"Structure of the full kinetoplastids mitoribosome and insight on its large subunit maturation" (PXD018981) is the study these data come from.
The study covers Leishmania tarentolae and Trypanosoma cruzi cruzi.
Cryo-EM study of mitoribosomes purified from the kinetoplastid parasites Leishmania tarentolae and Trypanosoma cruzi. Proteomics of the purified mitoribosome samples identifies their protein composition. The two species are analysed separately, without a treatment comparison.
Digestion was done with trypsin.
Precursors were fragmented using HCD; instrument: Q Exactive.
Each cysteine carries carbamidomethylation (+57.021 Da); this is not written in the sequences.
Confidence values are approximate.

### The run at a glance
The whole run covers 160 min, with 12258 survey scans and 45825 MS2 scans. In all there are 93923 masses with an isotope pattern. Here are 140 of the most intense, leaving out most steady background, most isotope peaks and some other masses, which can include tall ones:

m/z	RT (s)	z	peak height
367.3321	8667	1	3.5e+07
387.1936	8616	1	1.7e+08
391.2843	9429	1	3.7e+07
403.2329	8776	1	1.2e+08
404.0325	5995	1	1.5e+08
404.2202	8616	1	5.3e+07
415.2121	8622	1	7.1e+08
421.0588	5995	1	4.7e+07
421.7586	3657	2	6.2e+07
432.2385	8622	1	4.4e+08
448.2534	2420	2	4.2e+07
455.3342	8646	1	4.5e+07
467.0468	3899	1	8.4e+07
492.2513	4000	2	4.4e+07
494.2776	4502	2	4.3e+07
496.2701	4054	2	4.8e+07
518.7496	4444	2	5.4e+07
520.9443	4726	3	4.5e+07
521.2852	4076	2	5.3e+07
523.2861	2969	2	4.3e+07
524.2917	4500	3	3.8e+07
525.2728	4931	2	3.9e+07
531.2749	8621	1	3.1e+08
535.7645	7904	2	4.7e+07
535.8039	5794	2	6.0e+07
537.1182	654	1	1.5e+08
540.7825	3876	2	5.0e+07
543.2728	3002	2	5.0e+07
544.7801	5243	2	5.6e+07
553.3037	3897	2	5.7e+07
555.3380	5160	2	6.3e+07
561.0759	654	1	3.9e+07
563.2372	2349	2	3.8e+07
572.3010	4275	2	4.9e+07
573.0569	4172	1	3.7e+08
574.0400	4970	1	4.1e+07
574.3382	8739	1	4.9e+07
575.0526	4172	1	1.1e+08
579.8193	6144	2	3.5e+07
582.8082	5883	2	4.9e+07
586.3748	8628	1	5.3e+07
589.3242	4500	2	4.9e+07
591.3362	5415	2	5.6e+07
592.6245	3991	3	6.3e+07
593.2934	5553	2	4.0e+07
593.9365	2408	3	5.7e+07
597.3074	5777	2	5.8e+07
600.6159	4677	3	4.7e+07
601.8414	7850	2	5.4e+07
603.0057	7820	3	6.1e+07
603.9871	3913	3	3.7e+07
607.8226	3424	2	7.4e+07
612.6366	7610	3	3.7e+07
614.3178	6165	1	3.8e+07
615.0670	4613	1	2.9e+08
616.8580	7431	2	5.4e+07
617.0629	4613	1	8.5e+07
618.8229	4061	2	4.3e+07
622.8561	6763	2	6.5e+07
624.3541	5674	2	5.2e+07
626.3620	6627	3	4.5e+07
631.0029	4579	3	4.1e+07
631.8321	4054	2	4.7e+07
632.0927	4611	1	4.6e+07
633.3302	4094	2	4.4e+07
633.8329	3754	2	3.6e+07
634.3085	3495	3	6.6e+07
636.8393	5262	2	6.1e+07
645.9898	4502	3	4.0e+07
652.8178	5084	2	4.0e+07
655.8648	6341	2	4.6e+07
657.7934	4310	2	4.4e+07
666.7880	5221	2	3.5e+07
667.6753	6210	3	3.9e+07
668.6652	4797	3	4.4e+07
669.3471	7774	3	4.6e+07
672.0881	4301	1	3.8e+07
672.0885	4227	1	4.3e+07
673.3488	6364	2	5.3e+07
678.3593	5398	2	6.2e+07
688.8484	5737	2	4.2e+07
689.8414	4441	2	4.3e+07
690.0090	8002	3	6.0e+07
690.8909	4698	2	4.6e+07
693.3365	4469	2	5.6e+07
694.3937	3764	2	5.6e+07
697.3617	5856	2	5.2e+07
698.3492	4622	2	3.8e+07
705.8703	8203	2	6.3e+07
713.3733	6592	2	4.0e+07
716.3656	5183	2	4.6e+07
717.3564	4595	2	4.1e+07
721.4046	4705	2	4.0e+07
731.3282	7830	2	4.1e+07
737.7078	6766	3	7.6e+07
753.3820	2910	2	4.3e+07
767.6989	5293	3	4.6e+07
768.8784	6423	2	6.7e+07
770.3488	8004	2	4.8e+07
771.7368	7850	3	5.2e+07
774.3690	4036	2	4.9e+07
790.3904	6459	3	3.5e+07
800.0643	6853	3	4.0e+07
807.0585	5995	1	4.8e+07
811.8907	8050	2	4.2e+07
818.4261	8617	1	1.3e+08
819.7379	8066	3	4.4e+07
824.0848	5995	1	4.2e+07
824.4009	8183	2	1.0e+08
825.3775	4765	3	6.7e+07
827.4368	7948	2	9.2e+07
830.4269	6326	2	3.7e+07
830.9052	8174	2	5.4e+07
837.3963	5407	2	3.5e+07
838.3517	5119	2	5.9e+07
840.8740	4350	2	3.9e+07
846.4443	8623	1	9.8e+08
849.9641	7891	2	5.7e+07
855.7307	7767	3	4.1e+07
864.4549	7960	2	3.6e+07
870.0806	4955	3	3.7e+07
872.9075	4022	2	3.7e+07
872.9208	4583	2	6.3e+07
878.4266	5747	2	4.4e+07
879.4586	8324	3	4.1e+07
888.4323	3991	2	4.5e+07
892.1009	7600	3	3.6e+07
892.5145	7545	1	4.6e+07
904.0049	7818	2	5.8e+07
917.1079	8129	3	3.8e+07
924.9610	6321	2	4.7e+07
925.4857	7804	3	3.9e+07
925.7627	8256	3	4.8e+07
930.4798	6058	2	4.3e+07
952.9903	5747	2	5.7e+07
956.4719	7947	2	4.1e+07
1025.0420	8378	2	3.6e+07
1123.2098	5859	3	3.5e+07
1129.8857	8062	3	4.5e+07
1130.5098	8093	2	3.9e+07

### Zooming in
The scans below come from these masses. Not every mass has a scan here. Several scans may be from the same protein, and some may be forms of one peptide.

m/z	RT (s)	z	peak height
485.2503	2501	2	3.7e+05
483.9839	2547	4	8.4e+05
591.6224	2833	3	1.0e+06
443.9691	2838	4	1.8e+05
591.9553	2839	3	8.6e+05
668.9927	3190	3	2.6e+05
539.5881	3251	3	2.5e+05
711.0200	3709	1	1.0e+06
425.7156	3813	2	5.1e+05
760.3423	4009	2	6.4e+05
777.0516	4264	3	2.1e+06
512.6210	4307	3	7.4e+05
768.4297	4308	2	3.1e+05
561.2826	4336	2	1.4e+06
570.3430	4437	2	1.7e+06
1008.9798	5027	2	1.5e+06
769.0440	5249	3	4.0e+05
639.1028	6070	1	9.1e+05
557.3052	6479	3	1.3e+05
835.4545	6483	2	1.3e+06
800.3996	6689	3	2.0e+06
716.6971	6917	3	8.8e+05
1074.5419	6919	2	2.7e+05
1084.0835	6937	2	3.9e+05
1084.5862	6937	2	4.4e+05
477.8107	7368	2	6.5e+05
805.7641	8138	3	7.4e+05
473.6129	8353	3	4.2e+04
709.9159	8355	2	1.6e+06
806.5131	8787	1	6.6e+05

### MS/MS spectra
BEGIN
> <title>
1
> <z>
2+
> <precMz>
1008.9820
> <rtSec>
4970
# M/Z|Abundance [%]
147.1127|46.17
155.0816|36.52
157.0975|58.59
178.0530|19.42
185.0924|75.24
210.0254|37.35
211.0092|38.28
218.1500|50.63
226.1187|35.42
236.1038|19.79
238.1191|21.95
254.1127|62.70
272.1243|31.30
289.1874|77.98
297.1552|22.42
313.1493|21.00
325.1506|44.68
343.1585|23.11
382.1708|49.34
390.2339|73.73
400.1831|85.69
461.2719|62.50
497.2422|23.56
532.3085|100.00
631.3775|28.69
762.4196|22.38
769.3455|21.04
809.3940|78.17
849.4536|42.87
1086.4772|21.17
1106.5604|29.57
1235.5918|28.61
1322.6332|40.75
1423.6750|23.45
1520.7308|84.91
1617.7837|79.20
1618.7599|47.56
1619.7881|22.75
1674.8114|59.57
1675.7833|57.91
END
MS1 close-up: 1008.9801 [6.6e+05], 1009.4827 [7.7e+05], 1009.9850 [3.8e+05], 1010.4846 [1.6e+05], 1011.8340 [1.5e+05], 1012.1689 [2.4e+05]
Ion assignments:
- 147.1127: y1
- 218.1500: y2
- 289.1874: y3
- 390.2339: y4
- 461.2719: y5
- 532.3085: y6
- 631.3775: y7
- 762.4196: y8
- 849.4536: y9
- 1106.5604: y11
- 1235.5918: y12
- 1322.6332: y13
- 1423.6750: y14
- 1520.7308: y15
- 1617.7837: y16
- 809.3940: y16²⁺
- 1674.8114: y17
- 185.0924: b2
- 272.1243: b3
- 343.1585: b4
- 400.1831: b5
- 497.2422: b6
- 254.1127: b3-H2O
- 325.1506: b4-H2O
- 382.1708: b5-H2O
- 157.0975: a2
- 155.0816: GP internal
- 226.1187: AGP internal
- 313.1493: PSAG internal
Plausible peptides:
1. SPSAGPPTSEEQSMVAATAAK [0.99]

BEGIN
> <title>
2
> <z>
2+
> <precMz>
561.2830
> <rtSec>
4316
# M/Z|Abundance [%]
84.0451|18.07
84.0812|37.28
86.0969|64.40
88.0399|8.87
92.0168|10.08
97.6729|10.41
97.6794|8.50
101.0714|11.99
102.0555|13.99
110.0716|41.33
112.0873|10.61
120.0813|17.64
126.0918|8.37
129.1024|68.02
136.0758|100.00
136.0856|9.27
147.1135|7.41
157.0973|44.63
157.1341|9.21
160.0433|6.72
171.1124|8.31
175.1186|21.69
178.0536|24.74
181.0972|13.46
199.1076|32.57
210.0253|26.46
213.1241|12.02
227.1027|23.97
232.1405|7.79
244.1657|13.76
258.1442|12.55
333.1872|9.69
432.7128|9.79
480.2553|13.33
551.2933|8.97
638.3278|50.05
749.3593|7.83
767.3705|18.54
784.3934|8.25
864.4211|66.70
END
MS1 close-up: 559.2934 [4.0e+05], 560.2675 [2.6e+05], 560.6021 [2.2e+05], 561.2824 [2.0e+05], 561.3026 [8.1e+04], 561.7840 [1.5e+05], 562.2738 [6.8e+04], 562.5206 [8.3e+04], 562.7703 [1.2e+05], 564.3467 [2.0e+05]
Ion assignments:
- 175.1186: y1
- 232.1405: y2
- 333.1872: y3
- 480.2553: y4
- 551.2933: y5
- 638.3278: y6
- 767.3705: y7
- 864.4211: y8
- 432.7128: y8²⁺
- 157.0973: b2
- 258.1442: b3
- 749.3593: y7-H2O
- 129.1024: a2
- 84.0451: immonium E-H2O
- 102.0555: immonium E
- 112.0873: immonium R-NH3
- 120.0813: immonium F
Plausible peptides:
1. GVTPESAFTGR [0.99]

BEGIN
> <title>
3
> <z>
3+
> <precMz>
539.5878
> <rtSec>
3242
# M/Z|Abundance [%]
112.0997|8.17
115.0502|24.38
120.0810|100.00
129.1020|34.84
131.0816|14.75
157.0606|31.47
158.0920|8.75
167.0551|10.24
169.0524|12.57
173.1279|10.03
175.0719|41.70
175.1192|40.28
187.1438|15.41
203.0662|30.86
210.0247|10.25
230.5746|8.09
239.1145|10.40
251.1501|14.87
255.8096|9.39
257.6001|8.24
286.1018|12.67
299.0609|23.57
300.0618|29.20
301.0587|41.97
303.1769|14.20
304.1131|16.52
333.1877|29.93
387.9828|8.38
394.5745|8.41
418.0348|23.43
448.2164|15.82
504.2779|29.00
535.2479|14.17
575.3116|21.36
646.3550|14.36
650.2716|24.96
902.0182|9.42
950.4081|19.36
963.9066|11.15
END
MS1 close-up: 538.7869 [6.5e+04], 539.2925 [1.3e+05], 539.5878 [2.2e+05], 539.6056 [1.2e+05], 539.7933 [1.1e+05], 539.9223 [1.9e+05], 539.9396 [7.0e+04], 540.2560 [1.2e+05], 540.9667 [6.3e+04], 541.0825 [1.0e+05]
Ion assignments:
- 175.1192: y1
- 333.1877: y3
- 448.2164: y4
- 535.2479: y5
- 650.2716: y6
- 950.4081: y9
- 203.0662: b2
- 304.1131: b3
- 158.0920: y1-NH3
- 286.1018: b3-H2O
- 175.0719: a2
Plausible peptides:
1. SDTLLHTAQDSDASR [0.99]

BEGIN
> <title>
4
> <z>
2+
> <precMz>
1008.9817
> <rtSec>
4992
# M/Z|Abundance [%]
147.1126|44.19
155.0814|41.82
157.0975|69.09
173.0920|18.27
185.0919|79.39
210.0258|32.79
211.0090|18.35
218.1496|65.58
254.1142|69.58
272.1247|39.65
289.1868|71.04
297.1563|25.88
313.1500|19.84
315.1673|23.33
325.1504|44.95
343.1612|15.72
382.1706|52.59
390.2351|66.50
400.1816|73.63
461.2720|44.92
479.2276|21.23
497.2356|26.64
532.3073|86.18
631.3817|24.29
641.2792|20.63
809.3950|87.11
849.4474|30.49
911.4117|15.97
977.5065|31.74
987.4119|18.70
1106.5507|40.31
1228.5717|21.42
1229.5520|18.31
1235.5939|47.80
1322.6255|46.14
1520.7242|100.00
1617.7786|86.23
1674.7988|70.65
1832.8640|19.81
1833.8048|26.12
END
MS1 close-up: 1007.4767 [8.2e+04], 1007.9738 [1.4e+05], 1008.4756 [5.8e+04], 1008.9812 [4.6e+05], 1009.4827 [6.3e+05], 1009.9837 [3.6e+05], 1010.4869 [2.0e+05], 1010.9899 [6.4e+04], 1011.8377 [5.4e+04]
The same precursor as scan 1 and at about the same time. The peaks in common include scan 1's y9, y11, y12, y13, y15, y16, y16²⁺ and y17.
Ion assignments:
- 147.1126: y1
- 218.1496: y2
- 289.1868: y3
- 390.2351: y4
- 461.2720: y5
- 532.3073: y6
- 631.3817: y7
- 849.4474: y9
- 977.5065: y10
- 1106.5507: y11
- 1235.5939: y12
- 1322.6255: y13
- 1520.7242: y15
- 1617.7786: y16
- 809.3950: y16²⁺
- 1674.7988: y17
- 1832.8640: y19
- 185.0919: b2
- 272.1247: b3
- 343.1612: b4
- 400.1816: b5
- 497.2356: b6
- 911.4117: b10
- 254.1142: b3-H2O
- 325.1504: b4-H2O
- 382.1706: b5-H2O
- 479.2276: b6-H2O
- 157.0975: a2
- 315.1673: a4
- 155.0814: GP internal
- 173.0920: AT internal
- 313.1500: PSAG internal
- 641.2792: PPTSEE internal
Plausible peptides:
1. SPSAGPPTSEEQSMVAATAAK [0.99]

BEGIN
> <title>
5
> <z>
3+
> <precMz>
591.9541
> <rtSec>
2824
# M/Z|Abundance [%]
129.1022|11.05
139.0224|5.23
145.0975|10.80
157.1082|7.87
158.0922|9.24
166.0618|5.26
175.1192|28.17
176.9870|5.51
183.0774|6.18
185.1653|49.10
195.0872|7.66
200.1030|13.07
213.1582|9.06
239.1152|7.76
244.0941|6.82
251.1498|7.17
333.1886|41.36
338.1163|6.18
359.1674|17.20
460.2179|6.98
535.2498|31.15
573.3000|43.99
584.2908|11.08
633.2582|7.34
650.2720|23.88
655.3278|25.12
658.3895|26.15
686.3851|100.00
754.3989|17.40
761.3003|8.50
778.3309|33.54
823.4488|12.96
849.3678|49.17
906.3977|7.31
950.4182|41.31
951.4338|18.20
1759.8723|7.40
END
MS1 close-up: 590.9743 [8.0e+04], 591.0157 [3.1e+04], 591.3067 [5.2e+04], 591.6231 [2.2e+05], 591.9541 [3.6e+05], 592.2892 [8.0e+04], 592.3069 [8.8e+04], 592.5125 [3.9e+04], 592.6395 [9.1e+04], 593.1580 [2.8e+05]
Ion assignments:
- 175.1192: y1
- 333.1886: y3
- 535.2498: y5
- 650.2720: y6
- 778.3309: y7
- 849.3678: y8
- 950.4182: y9
- 359.1674: b3
- 460.2179: b4
- 573.3000: b5
- 686.3851: b6
- 823.4488: b7
- 157.1082: y1-H2O
- 158.0922: y1-NH3
- 633.2582: y6-NH3
- 761.3003: y7-NH3
- 658.3895: a6
- 200.1030: AQ internal
- 239.1152: HT internal
- 244.0941: QD internal
- 251.1498: LH internal
Plausible peptides:
1. RSDTLLHTAQDSDASR as its M+1 isotope [0.99]

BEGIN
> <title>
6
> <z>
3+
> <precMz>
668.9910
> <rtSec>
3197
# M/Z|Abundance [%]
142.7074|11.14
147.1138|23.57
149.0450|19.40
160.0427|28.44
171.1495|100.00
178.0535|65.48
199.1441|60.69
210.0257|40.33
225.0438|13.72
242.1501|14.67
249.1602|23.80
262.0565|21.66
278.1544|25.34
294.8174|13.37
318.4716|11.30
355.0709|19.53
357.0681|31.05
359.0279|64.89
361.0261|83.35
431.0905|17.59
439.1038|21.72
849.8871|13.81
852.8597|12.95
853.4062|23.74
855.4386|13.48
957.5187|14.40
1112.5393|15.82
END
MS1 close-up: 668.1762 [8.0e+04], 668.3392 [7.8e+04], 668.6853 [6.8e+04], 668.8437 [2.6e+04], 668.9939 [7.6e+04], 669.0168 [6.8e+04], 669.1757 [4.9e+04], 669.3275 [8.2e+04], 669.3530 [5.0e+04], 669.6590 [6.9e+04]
Ion assignments: nothing assigned
Plausible peptides: unidentified

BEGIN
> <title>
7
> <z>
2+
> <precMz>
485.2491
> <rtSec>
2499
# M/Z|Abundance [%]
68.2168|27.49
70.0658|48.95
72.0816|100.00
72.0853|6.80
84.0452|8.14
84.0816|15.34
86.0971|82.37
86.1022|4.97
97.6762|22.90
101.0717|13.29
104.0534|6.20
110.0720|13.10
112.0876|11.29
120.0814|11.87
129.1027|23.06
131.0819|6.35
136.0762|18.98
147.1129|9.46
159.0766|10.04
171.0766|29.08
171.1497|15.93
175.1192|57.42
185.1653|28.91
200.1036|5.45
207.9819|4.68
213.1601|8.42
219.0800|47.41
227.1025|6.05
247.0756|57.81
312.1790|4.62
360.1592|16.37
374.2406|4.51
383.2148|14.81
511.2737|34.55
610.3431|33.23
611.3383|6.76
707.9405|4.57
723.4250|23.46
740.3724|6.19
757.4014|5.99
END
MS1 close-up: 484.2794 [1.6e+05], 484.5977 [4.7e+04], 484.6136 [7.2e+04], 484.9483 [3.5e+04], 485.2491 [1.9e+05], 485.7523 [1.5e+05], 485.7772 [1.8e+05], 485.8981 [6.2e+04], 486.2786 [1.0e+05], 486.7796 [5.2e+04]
Ion assignments:
- 175.1192: y1
- 312.1790: y2
- 383.2148: y3
- 511.2737: y4
- 610.3431: y5
- 723.4250: y6
- 247.0756: b2
- 360.1592: b3
- 219.0800: a2
- 185.1653: LV-CO internal
- 200.1036: QA internal
- 213.1601: LV internal
- 72.0816: immonium V
- 84.0452: immonium Q-NH3
- 86.0971: immonium L/I
- 101.0717: immonium Q
- 104.0534: immonium M
- 110.0720: immonium H
- 112.0876: immonium R-NH3
Plausible peptides:
1. DMLVQAHR [0.99]

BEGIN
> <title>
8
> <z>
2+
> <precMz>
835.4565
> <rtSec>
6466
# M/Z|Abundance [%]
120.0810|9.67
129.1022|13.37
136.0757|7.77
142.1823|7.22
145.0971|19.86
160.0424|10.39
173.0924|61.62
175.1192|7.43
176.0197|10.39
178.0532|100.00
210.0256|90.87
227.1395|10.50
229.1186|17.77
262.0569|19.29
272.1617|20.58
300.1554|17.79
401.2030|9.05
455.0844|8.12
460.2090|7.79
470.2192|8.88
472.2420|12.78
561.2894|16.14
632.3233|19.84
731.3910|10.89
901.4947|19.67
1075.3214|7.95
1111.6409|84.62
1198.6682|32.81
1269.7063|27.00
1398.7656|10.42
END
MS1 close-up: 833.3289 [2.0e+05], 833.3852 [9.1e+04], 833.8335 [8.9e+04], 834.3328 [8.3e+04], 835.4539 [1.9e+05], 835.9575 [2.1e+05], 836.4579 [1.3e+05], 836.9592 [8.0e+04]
Ion assignments:
- 561.2894: y5
- 632.3233: y6
- 731.3910: y7
- 901.4947: y9
- 1111.6409: y11
- 1198.6682: y12
- 1269.7063: y13
- 1398.7656: y14
- 173.0924: b2
- 272.1617: b3
- 401.2030: b4
- 472.2420: b5
- 129.1022: y1-H2O
- 145.0971: a2
- 229.1186: VE internal
- 300.1554: AVE internal
Plausible peptides:
1. TAVEASPIGLVAGEEVK [0.99]

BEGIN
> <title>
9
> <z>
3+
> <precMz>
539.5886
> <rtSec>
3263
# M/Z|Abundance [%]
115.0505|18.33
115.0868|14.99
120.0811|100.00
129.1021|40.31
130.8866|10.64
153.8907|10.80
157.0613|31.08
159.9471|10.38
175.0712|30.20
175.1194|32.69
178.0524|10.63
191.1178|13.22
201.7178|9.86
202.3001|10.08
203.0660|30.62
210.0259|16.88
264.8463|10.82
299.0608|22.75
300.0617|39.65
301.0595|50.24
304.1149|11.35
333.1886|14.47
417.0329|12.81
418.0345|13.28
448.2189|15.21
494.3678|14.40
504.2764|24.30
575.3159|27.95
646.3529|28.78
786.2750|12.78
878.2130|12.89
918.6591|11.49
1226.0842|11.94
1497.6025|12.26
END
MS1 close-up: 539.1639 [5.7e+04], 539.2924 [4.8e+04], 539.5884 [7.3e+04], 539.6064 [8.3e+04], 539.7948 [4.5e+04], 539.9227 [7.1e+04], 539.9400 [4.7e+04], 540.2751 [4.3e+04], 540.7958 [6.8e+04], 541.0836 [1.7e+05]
The same precursor as scan 3 and at about the same time. The peaks in common include scan 3's b2, b3, y1, y3 and y4.
Ion assignments:
- 175.1194: y1
- 333.1886: y3
- 448.2189: y4
- 203.0660: b2
- 304.1149: b3
- 175.0712: a2
Plausible peptides:
1. SDTLLHTAQDSDASR [0.90]

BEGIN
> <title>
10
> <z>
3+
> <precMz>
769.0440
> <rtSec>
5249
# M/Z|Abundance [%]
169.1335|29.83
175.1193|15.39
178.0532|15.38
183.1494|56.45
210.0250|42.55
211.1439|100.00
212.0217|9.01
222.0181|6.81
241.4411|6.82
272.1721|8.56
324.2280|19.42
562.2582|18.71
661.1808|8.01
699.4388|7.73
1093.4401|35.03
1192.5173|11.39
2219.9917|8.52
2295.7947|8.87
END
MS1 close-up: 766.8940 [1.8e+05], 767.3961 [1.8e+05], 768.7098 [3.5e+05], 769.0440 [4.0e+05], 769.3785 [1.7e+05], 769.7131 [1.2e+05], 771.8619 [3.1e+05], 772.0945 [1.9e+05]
Ion assignments:
- 175.1193: y1
- 562.2582: y6
- 1093.4401: y11
- 1192.5173: y12
- 211.1439: b2
- 324.2280: b3
- 183.1494: a2
Plausible peptides:
1. LPLPVGPATEHVGTEEDGSGGER as its M+1 isotope [0.90]

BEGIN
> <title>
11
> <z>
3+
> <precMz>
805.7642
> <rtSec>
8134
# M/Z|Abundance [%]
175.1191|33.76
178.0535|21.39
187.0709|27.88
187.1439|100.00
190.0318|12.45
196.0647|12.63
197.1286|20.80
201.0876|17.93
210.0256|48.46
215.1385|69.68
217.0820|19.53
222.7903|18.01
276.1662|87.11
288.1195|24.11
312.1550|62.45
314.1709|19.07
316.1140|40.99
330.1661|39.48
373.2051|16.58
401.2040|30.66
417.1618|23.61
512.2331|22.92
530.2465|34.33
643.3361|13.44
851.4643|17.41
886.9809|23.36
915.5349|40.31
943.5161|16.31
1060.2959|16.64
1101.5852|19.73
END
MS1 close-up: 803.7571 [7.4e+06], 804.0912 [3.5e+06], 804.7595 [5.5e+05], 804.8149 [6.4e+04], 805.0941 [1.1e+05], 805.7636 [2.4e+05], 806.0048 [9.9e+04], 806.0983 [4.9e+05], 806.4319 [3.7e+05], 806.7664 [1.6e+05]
Ion assignments:
- 175.1191: y1
- 276.1662: y2
- 915.5349: y7
- 851.4643: y14²⁺
- 886.9809: y15²⁺
- 943.5161: y16²⁺
- 215.1385: b2
- 330.1661: b3
- 401.2040: b4
- 530.2465: b5
- 643.3361: b6
- 197.1286: b2-H2O
- 312.1550: b3-H2O
- 512.2331: b5-H2O
- 187.1439: a2
- 187.0709: DA internal
- 201.0876: AE internal
- 217.0820: TD internal
- 288.1195: TDA internal
- 314.1709: AEL internal
- 316.1140: DAE internal
- 417.1618: TDAE internal
Plausible peptides:
1. LTDAELASITEQLDLLRQETR [0.90]

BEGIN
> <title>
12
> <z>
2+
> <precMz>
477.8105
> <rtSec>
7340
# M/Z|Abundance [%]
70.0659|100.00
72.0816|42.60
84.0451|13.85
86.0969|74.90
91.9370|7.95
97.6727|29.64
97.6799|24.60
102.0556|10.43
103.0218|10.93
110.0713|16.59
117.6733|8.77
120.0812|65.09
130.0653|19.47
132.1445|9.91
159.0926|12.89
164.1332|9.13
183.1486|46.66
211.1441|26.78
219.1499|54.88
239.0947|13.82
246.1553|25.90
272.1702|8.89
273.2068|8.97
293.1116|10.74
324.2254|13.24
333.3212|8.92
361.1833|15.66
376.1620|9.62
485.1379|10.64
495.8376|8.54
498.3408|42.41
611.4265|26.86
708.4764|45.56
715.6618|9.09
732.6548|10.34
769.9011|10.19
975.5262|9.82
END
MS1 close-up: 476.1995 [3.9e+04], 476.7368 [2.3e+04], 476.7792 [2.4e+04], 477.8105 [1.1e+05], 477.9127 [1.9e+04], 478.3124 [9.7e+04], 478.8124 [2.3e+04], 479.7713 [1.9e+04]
Ion assignments:
- 272.1702: y2
- 498.3408: y4
- 611.4265: y5
- 708.4764: y6
- 219.1499: a2
- 183.1486: PL-CO internal
- 211.1441: PL internal
- 324.2254: PLL internal
- 70.0659: immonium P
- 72.0816: immonium V
- 86.0969: immonium L/I
- 120.0812: immonium F
Plausible peptides:
1. VFPLLIPR [0.99]

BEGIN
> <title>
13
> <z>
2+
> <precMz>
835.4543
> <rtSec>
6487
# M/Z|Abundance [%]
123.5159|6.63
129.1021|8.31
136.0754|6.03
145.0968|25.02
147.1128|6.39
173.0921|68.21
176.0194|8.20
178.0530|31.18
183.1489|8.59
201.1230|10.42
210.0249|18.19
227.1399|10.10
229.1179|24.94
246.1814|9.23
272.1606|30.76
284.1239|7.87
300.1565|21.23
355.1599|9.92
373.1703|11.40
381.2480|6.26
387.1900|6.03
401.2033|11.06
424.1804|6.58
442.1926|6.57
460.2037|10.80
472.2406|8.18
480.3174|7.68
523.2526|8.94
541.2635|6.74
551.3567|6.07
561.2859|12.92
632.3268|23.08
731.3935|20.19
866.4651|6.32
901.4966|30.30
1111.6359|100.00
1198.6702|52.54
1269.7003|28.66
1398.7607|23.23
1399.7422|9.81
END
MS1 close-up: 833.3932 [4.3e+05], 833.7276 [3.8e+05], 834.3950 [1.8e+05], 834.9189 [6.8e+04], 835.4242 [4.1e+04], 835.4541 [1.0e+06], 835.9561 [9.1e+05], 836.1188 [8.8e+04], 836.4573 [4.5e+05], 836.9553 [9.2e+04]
The same precursor as scan 8 and at about the same time. Recurring here: scan 8's b5, y5, y6, y7, y9, y11, y12 and y13.
Ion assignments:
- 147.1128: y1
- 246.1814: y2
- 561.2859: y5
- 632.3268: y6
- 731.3935: y7
- 901.4966: y9
- 1111.6359: y11
- 1198.6702: y12
- 1269.7003: y13
- 173.0921: b2
- 272.1606: b3
- 401.2033: b4
- 472.2406: b5
- 129.1021: y1-H2O
- 541.2635: b6-H2O
- 145.0968: a2
- 201.1230: VE-CO internal
- 229.1179: VE internal
- 300.1565: AVE internal
- 381.2480: PIGL internal
- 387.1900: VEAS internal
- 480.3174: PIGLV internal
- 551.3567: PIGLVA internal
Plausible peptides:
1. TAVEASPIGLVAGEEVK [0.99]

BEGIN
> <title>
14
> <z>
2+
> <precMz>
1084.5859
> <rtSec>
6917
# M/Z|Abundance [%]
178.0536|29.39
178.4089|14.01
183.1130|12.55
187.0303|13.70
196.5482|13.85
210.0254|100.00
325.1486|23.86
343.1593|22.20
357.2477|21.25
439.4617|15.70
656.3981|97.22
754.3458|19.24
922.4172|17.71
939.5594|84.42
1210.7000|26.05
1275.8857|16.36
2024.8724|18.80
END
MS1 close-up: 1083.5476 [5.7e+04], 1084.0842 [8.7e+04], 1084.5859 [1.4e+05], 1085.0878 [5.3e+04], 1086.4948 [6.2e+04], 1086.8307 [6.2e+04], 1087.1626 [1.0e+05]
Ion assignments:
- 357.2477: y3
- 656.3981: y6
- 939.5594: y9
- 1210.7000: y12
- 343.1593: b3
- 325.1486: b3-H2O
Plausible peptides:
1. EVNLNNSSVSAIPSVPTTPLK as its M+1 isotope [0.90]

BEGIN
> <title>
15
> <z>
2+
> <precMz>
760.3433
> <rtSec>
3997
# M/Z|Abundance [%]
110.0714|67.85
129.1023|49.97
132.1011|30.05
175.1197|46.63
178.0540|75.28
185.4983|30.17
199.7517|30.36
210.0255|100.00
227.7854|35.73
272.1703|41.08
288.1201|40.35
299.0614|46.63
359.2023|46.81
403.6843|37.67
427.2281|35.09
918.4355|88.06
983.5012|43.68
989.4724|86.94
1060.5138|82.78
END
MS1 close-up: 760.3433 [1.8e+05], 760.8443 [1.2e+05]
Ion assignments:
- 175.1197: y1
- 272.1703: y2
- 359.2023: y3
- 918.4355: y8
- 989.4724: y9
- 1060.5138: y10
- 288.1201: SEA internal
Plausible peptides:
1. GDSEAAANTSAWSPR [0.90]

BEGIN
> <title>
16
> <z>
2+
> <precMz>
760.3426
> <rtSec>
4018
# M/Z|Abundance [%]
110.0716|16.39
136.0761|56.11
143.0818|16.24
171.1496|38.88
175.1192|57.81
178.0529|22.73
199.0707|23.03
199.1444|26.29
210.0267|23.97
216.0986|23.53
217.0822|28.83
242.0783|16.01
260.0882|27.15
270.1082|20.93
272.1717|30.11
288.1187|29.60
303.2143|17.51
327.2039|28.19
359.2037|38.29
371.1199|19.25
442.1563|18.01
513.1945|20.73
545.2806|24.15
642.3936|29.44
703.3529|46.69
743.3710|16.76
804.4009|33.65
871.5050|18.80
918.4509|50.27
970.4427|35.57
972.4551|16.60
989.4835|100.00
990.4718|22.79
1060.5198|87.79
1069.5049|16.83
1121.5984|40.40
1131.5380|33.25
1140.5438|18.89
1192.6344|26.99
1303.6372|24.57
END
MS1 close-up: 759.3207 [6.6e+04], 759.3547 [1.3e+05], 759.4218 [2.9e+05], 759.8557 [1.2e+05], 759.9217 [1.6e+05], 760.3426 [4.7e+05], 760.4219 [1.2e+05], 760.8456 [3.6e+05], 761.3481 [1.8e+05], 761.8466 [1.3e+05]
Same precursor as scan 15 and at about the same time. Shared peaks include scan 15's y1, y2, y3, y8, y9 and y10.
Ion assignments:
- 175.1192: y1
- 272.1717: y2
- 359.2037: y3
- 545.2806: y4
- 703.3529: y6
- 804.4009: y7
- 918.4509: y8
- 989.4835: y9
- 1060.5198: y10
- 260.0882: b3
- 972.4551: y9-NH3
- 242.0783: b3-H2O
- 371.1199: b4-H2O
- 442.1563: b5-H2O
- 513.1945: b6-H2O
- 143.0818: AA internal
- 199.0707: SE-H2O internal
- 216.0986: NT internal
- 217.0822: SE internal
- 270.1082: SEA-H2O internal
- 288.1187: SEA internal
Plausible peptides:
1. GDSEAAANTSAWSPR [0.99]

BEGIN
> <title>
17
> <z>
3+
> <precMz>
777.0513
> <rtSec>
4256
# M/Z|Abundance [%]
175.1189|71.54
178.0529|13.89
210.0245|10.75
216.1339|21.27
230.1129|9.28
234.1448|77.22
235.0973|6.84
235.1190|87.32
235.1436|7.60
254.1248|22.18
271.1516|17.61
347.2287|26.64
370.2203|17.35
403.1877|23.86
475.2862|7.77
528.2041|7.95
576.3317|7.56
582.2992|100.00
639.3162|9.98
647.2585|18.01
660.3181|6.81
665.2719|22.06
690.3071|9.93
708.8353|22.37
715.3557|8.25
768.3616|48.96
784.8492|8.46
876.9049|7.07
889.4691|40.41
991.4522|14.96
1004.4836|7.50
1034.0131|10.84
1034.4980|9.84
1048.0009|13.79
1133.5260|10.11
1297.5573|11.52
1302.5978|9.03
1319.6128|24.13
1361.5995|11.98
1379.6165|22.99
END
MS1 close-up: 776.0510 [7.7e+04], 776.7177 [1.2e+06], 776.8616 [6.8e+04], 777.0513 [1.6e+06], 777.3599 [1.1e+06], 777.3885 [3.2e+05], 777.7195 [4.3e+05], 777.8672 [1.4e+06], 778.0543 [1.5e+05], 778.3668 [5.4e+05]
Ion assignments:
- 234.1448: y2
- 347.2287: y3
- 475.2862: y4
- 576.3317: y5
- 271.1516: b2
- 370.2203: b3
- 582.2992: b5
- 639.3162: b6
- 1297.5573: b12
- 784.8492: b14²⁺
- 876.9049: b16²⁺
- 991.4522: b18²⁺
- 1048.0009: b19²⁺
- 216.1339: y2-H2O
- 254.1248: b2-NH3
- 230.1129: TQ internal
Plausible peptides:
1. NRVPDGPQACSDRDLATQLSK as its M+1 isotope [0.99]

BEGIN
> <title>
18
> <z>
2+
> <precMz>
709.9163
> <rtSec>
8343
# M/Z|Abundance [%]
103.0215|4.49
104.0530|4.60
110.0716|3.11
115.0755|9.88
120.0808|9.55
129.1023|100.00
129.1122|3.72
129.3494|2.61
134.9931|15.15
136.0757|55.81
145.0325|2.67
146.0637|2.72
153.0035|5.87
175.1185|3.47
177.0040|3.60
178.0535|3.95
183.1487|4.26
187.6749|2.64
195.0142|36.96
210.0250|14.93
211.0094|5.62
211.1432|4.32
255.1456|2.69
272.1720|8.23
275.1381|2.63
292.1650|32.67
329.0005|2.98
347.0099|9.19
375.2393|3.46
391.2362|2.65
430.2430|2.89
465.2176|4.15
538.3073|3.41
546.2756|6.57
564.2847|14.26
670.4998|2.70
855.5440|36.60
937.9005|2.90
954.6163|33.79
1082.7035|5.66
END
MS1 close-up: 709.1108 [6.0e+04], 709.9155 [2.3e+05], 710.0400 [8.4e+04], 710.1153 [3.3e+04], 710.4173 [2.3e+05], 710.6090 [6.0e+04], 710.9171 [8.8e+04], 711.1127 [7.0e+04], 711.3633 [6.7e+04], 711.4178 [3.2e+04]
Ion assignments:
- 175.1185: y1
- 272.1720: y2
- 855.5440: y7
- 954.6163: y8
- 1082.7035: y9
- 465.2176: b3
- 564.2847: b4
- 255.1456: y2-NH3
- 546.2756: b4-H2O
- 146.0637: a1
- 375.2393: KVF internal
- 391.2362: YKV internal
- 104.0530: immonium M
- 120.0808: immonium F
- 129.1122: immonium R
- 136.0757: immonium Y
Plausible peptides:
1. [Acetyl]-MYKVFPLLIPR [0.99]

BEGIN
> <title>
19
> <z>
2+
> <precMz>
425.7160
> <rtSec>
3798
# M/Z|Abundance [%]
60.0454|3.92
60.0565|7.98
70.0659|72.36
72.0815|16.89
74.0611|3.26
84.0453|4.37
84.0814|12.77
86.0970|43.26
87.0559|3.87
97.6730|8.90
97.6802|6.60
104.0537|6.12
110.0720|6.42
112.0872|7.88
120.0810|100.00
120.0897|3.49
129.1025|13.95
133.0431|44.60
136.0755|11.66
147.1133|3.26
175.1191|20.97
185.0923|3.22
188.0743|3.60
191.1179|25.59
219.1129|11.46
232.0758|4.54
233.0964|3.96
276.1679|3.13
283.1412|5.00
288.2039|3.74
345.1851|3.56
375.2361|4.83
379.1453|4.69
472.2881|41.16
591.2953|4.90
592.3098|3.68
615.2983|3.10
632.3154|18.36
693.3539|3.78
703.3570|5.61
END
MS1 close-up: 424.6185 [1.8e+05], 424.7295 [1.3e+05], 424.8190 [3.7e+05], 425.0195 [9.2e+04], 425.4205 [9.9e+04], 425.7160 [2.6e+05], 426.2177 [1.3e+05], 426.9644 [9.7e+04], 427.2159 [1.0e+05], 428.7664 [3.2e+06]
Ion assignments:
- 175.1191: y1
- 288.2039: y2
- 375.2361: y3
- 472.2881: y4
- 632.3154: y5
- 703.3570: y6
- 219.1129: b2
- 379.1453: b3
- 615.2983: y5-NH3
- 191.1179: a2
- 185.0923: PS internal
- 232.0758: AC internal
- 60.0454: immonium S
- 70.0659: immonium P
- 86.0970: immonium L/I
- 112.0872: immonium R-NH3
- 120.0810: immonium F
- 133.0431: immonium C(cam)
Plausible peptides:
1. FACPSLR [0.99]

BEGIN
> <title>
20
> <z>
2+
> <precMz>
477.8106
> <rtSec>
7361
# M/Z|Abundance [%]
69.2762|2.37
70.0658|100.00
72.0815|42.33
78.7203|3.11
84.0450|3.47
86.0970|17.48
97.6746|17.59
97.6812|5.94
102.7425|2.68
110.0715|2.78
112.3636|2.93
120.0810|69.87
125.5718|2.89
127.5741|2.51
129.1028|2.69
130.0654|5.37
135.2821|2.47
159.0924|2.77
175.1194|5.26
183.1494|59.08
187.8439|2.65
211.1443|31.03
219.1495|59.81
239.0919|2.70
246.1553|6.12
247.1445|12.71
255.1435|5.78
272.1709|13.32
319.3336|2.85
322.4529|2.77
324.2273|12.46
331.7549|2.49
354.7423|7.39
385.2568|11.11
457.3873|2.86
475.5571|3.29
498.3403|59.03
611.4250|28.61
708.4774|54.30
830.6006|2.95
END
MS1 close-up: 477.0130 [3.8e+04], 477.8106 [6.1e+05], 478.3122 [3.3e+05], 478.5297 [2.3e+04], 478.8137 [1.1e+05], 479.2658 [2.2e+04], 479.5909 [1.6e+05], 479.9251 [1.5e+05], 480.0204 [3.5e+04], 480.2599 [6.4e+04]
The same precursor as scan 12 and at about the same time. The peaks in common include that scan's y2, y4, y5 and y6.
Ion assignments:
- 175.1194: y1
- 272.1709: y2
- 385.2568: y3
- 498.3403: y4
- 611.4250: y5
- 708.4774: y6
- 354.7423: y6²⁺
- 247.1445: b2
- 255.1435: y2-NH3
- 219.1495: a2
- 183.1494: PL-CO internal
- 211.1443: PL internal
- 324.2273: PLL internal
- 70.0658: immonium P
- 72.0815: immonium V
- 86.0970: immonium L/I
- 120.0810: immonium F
Plausible peptides:
1. VFPLLIPR [0.99]

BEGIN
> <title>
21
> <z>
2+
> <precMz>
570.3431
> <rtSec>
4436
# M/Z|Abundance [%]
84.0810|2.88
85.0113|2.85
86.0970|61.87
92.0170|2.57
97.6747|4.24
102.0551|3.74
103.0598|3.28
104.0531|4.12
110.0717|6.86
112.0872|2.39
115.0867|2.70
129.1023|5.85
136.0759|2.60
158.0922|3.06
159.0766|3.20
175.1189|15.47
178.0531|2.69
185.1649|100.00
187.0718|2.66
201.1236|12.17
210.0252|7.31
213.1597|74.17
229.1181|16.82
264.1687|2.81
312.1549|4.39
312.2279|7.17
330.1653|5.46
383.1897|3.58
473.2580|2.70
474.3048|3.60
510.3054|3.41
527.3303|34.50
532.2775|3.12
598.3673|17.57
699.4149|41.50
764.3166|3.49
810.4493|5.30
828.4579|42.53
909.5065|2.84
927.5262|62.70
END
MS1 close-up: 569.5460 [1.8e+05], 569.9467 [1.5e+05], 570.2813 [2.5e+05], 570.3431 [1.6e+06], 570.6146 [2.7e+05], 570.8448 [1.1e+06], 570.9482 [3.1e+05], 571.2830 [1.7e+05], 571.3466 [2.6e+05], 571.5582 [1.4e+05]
Ion assignments:
- 175.1189: y1
- 527.3303: y5
- 264.1687: y5²⁺
- 598.3673: y6
- 699.4149: y7
- 828.4579: y8
- 927.5262: y9
- 213.1597: b2
- 312.2279: b3
- 158.0922: y1-NH3
- 510.3054: y5-NH3
- 810.4493: y8-H2O
- 185.1649: a2
- 201.1236: VE-CO internal
- 229.1181: VE internal
- 312.1549: VET-H2O internal
- 330.1653: VET internal
- 86.0970: immonium L/I
- 102.0551: immonium E
- 112.0872: immonium R-NH3
Plausible peptides:
1. VIVETAPLAAR [0.99]

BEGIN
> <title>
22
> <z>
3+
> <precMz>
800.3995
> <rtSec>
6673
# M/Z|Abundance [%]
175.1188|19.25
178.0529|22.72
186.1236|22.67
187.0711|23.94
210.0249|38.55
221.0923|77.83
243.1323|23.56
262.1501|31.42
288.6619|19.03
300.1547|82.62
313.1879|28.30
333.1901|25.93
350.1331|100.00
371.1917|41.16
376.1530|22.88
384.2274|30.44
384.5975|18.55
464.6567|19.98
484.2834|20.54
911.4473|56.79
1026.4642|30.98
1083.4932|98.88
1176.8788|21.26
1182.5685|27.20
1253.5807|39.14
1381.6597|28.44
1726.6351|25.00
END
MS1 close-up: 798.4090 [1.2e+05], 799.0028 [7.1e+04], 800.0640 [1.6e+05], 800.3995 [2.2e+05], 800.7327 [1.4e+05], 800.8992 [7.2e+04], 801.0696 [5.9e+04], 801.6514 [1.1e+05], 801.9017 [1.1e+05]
Ion assignments: nothing assigned
Plausible peptides: not identified
Several fragments fit a peptide of similar m/z: YGELADALAIQAVGDGQQQHASR, charge 3, m/z 800.07; its peaks: y1 175.1188, b2 221.0923, y2 262.1501, y3 333.1901, b3 350.1331, y8 911.4473, y9 1026.4642, y10 1083.4932, y11 1182.5685, y13 1381.6597

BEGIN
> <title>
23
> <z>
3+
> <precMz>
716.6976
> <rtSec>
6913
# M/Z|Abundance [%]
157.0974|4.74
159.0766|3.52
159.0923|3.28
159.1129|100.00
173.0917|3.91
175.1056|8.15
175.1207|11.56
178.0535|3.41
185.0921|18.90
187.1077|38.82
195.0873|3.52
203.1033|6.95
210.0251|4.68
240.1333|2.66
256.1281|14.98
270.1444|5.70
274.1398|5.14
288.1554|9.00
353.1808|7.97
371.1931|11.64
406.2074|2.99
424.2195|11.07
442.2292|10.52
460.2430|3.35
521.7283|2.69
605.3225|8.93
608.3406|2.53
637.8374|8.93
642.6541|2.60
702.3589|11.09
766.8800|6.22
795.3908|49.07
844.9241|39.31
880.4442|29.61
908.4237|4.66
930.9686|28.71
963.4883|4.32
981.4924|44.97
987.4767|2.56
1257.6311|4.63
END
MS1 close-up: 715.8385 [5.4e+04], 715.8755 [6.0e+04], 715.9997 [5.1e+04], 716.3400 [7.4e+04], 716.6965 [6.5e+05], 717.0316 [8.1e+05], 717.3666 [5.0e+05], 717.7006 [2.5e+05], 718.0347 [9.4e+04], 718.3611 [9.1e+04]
Ion assignments:
- 175.1207: y1
- 605.3225: y4
- 908.4237: y7
- 637.8374: y10²⁺
- 702.3589: y11²⁺
- 766.8800: y12²⁺
- 795.3908: y13²⁺
- 844.9241: y14²⁺
- 880.4442: y15²⁺
- 930.9686: y16²⁺
- 981.4924: y17²⁺
- 187.1077: b2
- 288.1554: b3
- 460.2430: b5
- 987.4767: b18²⁺
- 1257.6311: y10-NH3
- 270.1444: b3-H2O
- 371.1931: b4-H2O
- 442.2292: b5-H2O
- 159.1129: a2
- 157.0974: VG internal
- 173.0917: TA internal
- 185.0921: TT-H2O internal
- 203.1033: TT internal
- 256.1281: TTA-H2O internal
- 274.1398: TTA internal
- 159.0923: immonium W
Plausible peptides:
1. SVTTAVGEEPLRSSEWMLR [0.99]

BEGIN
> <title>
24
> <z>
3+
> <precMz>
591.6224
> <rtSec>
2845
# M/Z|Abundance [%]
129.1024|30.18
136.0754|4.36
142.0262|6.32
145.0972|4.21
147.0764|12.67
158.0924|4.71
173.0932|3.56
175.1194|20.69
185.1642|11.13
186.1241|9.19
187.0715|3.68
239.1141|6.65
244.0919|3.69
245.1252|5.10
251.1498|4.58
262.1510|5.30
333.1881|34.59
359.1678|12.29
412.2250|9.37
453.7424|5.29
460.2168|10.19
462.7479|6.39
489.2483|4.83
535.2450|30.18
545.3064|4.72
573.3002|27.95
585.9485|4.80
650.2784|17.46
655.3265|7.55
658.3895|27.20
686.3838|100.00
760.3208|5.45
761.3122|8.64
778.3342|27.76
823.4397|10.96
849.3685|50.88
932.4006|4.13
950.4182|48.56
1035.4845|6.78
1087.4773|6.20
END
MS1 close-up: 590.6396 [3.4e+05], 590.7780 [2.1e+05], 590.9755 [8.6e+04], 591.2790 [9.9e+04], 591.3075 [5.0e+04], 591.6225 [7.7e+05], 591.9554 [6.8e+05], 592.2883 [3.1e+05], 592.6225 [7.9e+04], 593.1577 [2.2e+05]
Relative to scan 9, the neutral mass is about 156.10 Da heavier. Shared peaks include that scan's y1 and y3. Moved by the same mass: scan 9's b2 to 359.1678 (b3 here), b3 to 460.2168 (b4 here).
Ion assignments:
- 175.1194: y1
- 262.1510: y2
- 333.1881: y3
- 535.2450: y5
- 650.2784: y6
- 778.3342: y7
- 849.3685: y8
- 950.4182: y9
- 1087.4773: y10
- 359.1678: b3
- 460.2168: b4
- 573.3002: b5
- 686.3838: b6
- 823.4397: b7
- 412.2250: b7²⁺
- 462.7479: b8²⁺
- 158.0924: y1-NH3
- 245.1252: y2-NH3
- 760.3208: y7-H2O
- 761.3122: y7-NH3
- 932.4006: y9-H2O
- 453.7424: b8-H2O²⁺
- 545.3064: a5
- 658.3895: a6
- 585.9485: prec-NH3³⁺
- 145.0972: TA-CO internal
- 173.0932: TA internal
- 187.0715: DA internal
- 239.1141: HT internal
- 244.0919: QD internal
- 251.1498: LH internal
Plausible peptides:
1. RSDTLLHTAQDSDASR [0.99]

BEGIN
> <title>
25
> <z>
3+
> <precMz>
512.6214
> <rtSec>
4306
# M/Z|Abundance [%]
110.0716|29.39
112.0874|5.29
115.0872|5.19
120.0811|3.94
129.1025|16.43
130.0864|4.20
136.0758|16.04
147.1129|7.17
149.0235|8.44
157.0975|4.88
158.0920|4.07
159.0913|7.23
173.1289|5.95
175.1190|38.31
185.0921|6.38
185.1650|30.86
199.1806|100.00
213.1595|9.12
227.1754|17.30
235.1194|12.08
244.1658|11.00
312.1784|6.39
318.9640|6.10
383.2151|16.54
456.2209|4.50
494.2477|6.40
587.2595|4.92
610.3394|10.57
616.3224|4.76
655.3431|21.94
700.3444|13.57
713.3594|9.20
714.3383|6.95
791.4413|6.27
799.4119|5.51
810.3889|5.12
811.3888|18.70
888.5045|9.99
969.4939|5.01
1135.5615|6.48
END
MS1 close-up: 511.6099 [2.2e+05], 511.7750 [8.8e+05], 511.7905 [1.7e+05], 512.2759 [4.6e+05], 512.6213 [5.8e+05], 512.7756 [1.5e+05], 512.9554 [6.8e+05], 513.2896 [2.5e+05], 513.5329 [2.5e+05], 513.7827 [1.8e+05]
Against scan 7, the neutral mass is about 566.36 Da heavier. Shared peaks include that scan's y1, y2, y3 and y5.
Ion assignments:
- 175.1190: y1
- 312.1784: y2
- 383.2151: y3
- 610.3394: y5
- 969.4939: y8
- 655.3431: y11²⁺
- 227.1754: b2
- 158.0920: y1-NH3
- 494.2477: y4-NH3
- 199.1806: a2
- 157.0975: PS-CO internal
- 185.0921: PS internal
- 185.1650: LV-CO internal
- 213.1595: LV internal
- 456.2209: PSRD internal
- 587.2595: PSRDM internal
- 700.3444: PSRDML internal
- 110.0716: immonium H
- 112.0874: immonium R-NH3
Plausible peptides:
1. LLPSRDMLVQAHR [0.99]

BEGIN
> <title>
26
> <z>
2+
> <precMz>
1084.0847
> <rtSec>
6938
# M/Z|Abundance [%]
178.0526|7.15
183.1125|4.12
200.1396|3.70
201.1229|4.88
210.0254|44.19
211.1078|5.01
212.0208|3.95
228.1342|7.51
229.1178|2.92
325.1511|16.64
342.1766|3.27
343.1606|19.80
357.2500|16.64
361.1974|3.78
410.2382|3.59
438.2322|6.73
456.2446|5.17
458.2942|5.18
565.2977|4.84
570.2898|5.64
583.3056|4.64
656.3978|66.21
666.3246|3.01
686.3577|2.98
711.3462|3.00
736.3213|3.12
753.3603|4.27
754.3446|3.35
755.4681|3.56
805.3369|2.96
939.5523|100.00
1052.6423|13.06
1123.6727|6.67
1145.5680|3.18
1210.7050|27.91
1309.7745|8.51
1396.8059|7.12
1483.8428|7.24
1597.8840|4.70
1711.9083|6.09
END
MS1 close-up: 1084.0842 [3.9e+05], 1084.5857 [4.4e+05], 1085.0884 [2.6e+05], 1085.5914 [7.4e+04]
Ion assignments:
- 357.2500: y3
- 458.2942: y4
- 656.3978: y6
- 755.4681: y7
- 939.5523: y9
- 1052.6423: y10
- 1123.6727: y11
- 1210.7050: y12
- 1309.7745: y13
- 1396.8059: y14
- 1483.8428: y15
- 1597.8840: y16
- 1711.9083: y17
- 229.1178: b2
- 343.1606: b3
- 456.2446: b4
- 570.2898: b5
- 211.1078: b2-H2O
- 325.1511: b3-H2O
- 438.2322: b4-H2O
- 666.3246: b6-H2O
- 753.3603: b7-H2O
- 754.3446: b7-NH3
- 201.1229: a2
- 200.1396: NL-CO internal
- 228.1342: NL internal
- 342.1766: NLN internal
- 583.3056: PSVPTT internal
Plausible peptides:
1. EVNLNNSSVSAIPSVPTTPLK [0.99]

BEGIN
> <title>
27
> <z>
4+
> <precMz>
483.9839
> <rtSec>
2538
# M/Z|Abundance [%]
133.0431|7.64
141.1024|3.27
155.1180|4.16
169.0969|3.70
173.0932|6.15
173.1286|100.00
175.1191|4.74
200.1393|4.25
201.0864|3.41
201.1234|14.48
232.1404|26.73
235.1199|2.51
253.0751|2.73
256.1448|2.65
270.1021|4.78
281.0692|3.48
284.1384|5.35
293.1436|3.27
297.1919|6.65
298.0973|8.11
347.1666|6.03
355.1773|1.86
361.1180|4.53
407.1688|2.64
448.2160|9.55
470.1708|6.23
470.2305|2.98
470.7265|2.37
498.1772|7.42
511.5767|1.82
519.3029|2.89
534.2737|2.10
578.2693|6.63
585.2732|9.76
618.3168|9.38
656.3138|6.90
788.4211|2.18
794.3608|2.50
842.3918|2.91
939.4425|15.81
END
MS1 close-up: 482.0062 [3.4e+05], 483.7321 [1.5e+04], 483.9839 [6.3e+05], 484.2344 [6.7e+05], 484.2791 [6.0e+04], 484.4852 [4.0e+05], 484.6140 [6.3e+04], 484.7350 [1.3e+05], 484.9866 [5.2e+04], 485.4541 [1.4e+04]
Ion assignments: nothing assigned
Plausible peptides: unassigned

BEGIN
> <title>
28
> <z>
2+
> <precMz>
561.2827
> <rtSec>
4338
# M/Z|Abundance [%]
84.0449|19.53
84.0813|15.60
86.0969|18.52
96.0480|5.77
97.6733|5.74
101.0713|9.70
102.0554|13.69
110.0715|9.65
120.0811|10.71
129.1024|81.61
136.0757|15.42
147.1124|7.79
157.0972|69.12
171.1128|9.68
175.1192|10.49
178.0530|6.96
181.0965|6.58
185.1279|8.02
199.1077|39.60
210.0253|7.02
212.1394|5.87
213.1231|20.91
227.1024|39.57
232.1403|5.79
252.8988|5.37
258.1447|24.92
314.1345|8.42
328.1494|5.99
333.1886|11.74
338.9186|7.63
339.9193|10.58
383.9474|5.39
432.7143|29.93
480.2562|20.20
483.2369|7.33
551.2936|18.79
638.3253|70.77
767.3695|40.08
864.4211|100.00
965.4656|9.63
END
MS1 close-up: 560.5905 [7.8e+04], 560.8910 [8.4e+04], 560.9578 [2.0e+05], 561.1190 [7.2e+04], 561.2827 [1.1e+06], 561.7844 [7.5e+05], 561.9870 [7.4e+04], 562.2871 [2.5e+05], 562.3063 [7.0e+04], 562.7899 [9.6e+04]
The same precursor as scan 2 and at about the same time. Recurring here: that scan's y2, y3, y4, y5, y6, y7, y8 and y8²⁺.
Ion assignments:
- 175.1192: y1
- 232.1403: y2
- 333.1886: y3
- 480.2562: y4
- 551.2936: y5
- 638.3253: y6
- 767.3695: y7
- 864.4211: y8
- 432.7143: y8²⁺
- 965.4656: y9
- 483.2369: y9²⁺
- 157.0972: b2
- 258.1447: b3
- 129.1024: a2
- 171.1128: TP-CO internal
- 181.0965: TP-H2O internal
- 199.1077: TP internal
- 227.1024: PE internal
- 314.1345: PES internal
- 328.1494: TPE internal
- 84.0449: immonium E-H2O
- 102.0554: immonium E
- 120.0811: immonium F
Plausible peptides:
1. GVTPESAFTGR [0.99]

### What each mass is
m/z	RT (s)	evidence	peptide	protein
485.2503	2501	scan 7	DMLVQAHR	SET domain-containing protein (A0A640KKV1)
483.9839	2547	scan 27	not assigned	-
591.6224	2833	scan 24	RSDTLLHTAQDSDASR	Uncharacterized protein (A0A640KF83)
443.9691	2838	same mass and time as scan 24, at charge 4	RSDTLLHTAQDSDASR	Uncharacterized protein (A0A640KF83)
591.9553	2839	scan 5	RSDTLLHTAQDSDASR as its M+1 isotope	Uncharacterized protein (A0A640KF83)
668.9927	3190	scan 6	not assigned	-
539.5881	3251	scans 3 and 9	SDTLLHTAQDSDASR	Uncharacterized protein (A0A640KF83)
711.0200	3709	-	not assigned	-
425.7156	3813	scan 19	FACPSLR	SET domain-containing protein (A0A640KKV1)
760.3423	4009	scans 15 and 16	GDSEAAANTSAWSPR	Uncharacterized protein (A0A640KF83)
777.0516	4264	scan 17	NRVPDGPQACSDRDLATQLSK as its M+1 isotope	Uncharacterized protein (A0A640KF83)
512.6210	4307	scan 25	LLPSRDMLVQAHR	SET domain-containing protein (A0A640KKV1)
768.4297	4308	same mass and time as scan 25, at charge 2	LLPSRDMLVQAHR	SET domain-containing protein (A0A640KKV1)
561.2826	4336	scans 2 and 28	GVTPESAFTGR	Uncharacterized protein (A0A640KF83)
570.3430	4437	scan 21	VIVETAPLAAR	SET domain-containing protein (A0A640KKV1)
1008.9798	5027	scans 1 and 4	SPSAGPPTSEEQSMVAATAAK	Uncharacterized protein (A0A640KF83)
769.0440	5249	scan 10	LPLPVGPATEHVGTEEDGSGGER as its M+1 isotope	Uncharacterized protein (A0A640KF83)
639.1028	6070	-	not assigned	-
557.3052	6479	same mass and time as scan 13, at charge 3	TAVEASPIGLVAGEEVK	SET domain-containing protein (A0A640KKV1)
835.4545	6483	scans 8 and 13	TAVEASPIGLVAGEEVK	SET domain-containing protein (A0A640KKV1)
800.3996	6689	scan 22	not assigned	-
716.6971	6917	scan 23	SVTTAVGEEPLRSSEWMLR	Uncharacterized protein (A0A640KF83)
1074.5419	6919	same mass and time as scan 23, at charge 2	SVTTAVGEEPLRSSEWMLR	Uncharacterized protein (A0A640KF83)
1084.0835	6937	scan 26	EVNLNNSSVSAIPSVPTTPLK	Uncharacterized protein (A0A640KF83)
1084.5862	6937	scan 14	EVNLNNSSVSAIPSVPTTPLK as its M+1 isotope	Uncharacterized protein (A0A640KF83)
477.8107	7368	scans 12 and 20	VFPLLIPR	Uncharacterized protein (A0A640KF83)
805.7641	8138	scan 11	LTDAELASITEQLDLLRQETR	Uncharacterized protein (A0A640KF83)
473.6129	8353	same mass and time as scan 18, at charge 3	[Acetyl]-MYKVFPLLIPR	Uncharacterized protein (A0A640KF83)
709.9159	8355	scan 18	[Acetyl]-MYKVFPLLIPR	Uncharacterized protein (A0A640KF83)
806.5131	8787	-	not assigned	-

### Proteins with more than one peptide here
- Scans 1, 2, 3, 4, 5, 9, 10, 11, 12, 14, 15, 16, 17, 18, 20, 23, 24, 26 and 28: 12 peptides of Uncharacterized protein (LtaPh_2102900, A0A640KF83). These scans cover residues 1-11, 82-129, 134-152, 164-184, 203-259 and 410-432 of its 547 residues.
- Scans 7, 8, 13, 19, 21 and 25: 5 peptides of SET domain-containing protein (LtaPh_2702200, A0A640KKV1). These scans cover residues 27-43, 141-147, 185-197 and 283-293 of its 314 residues.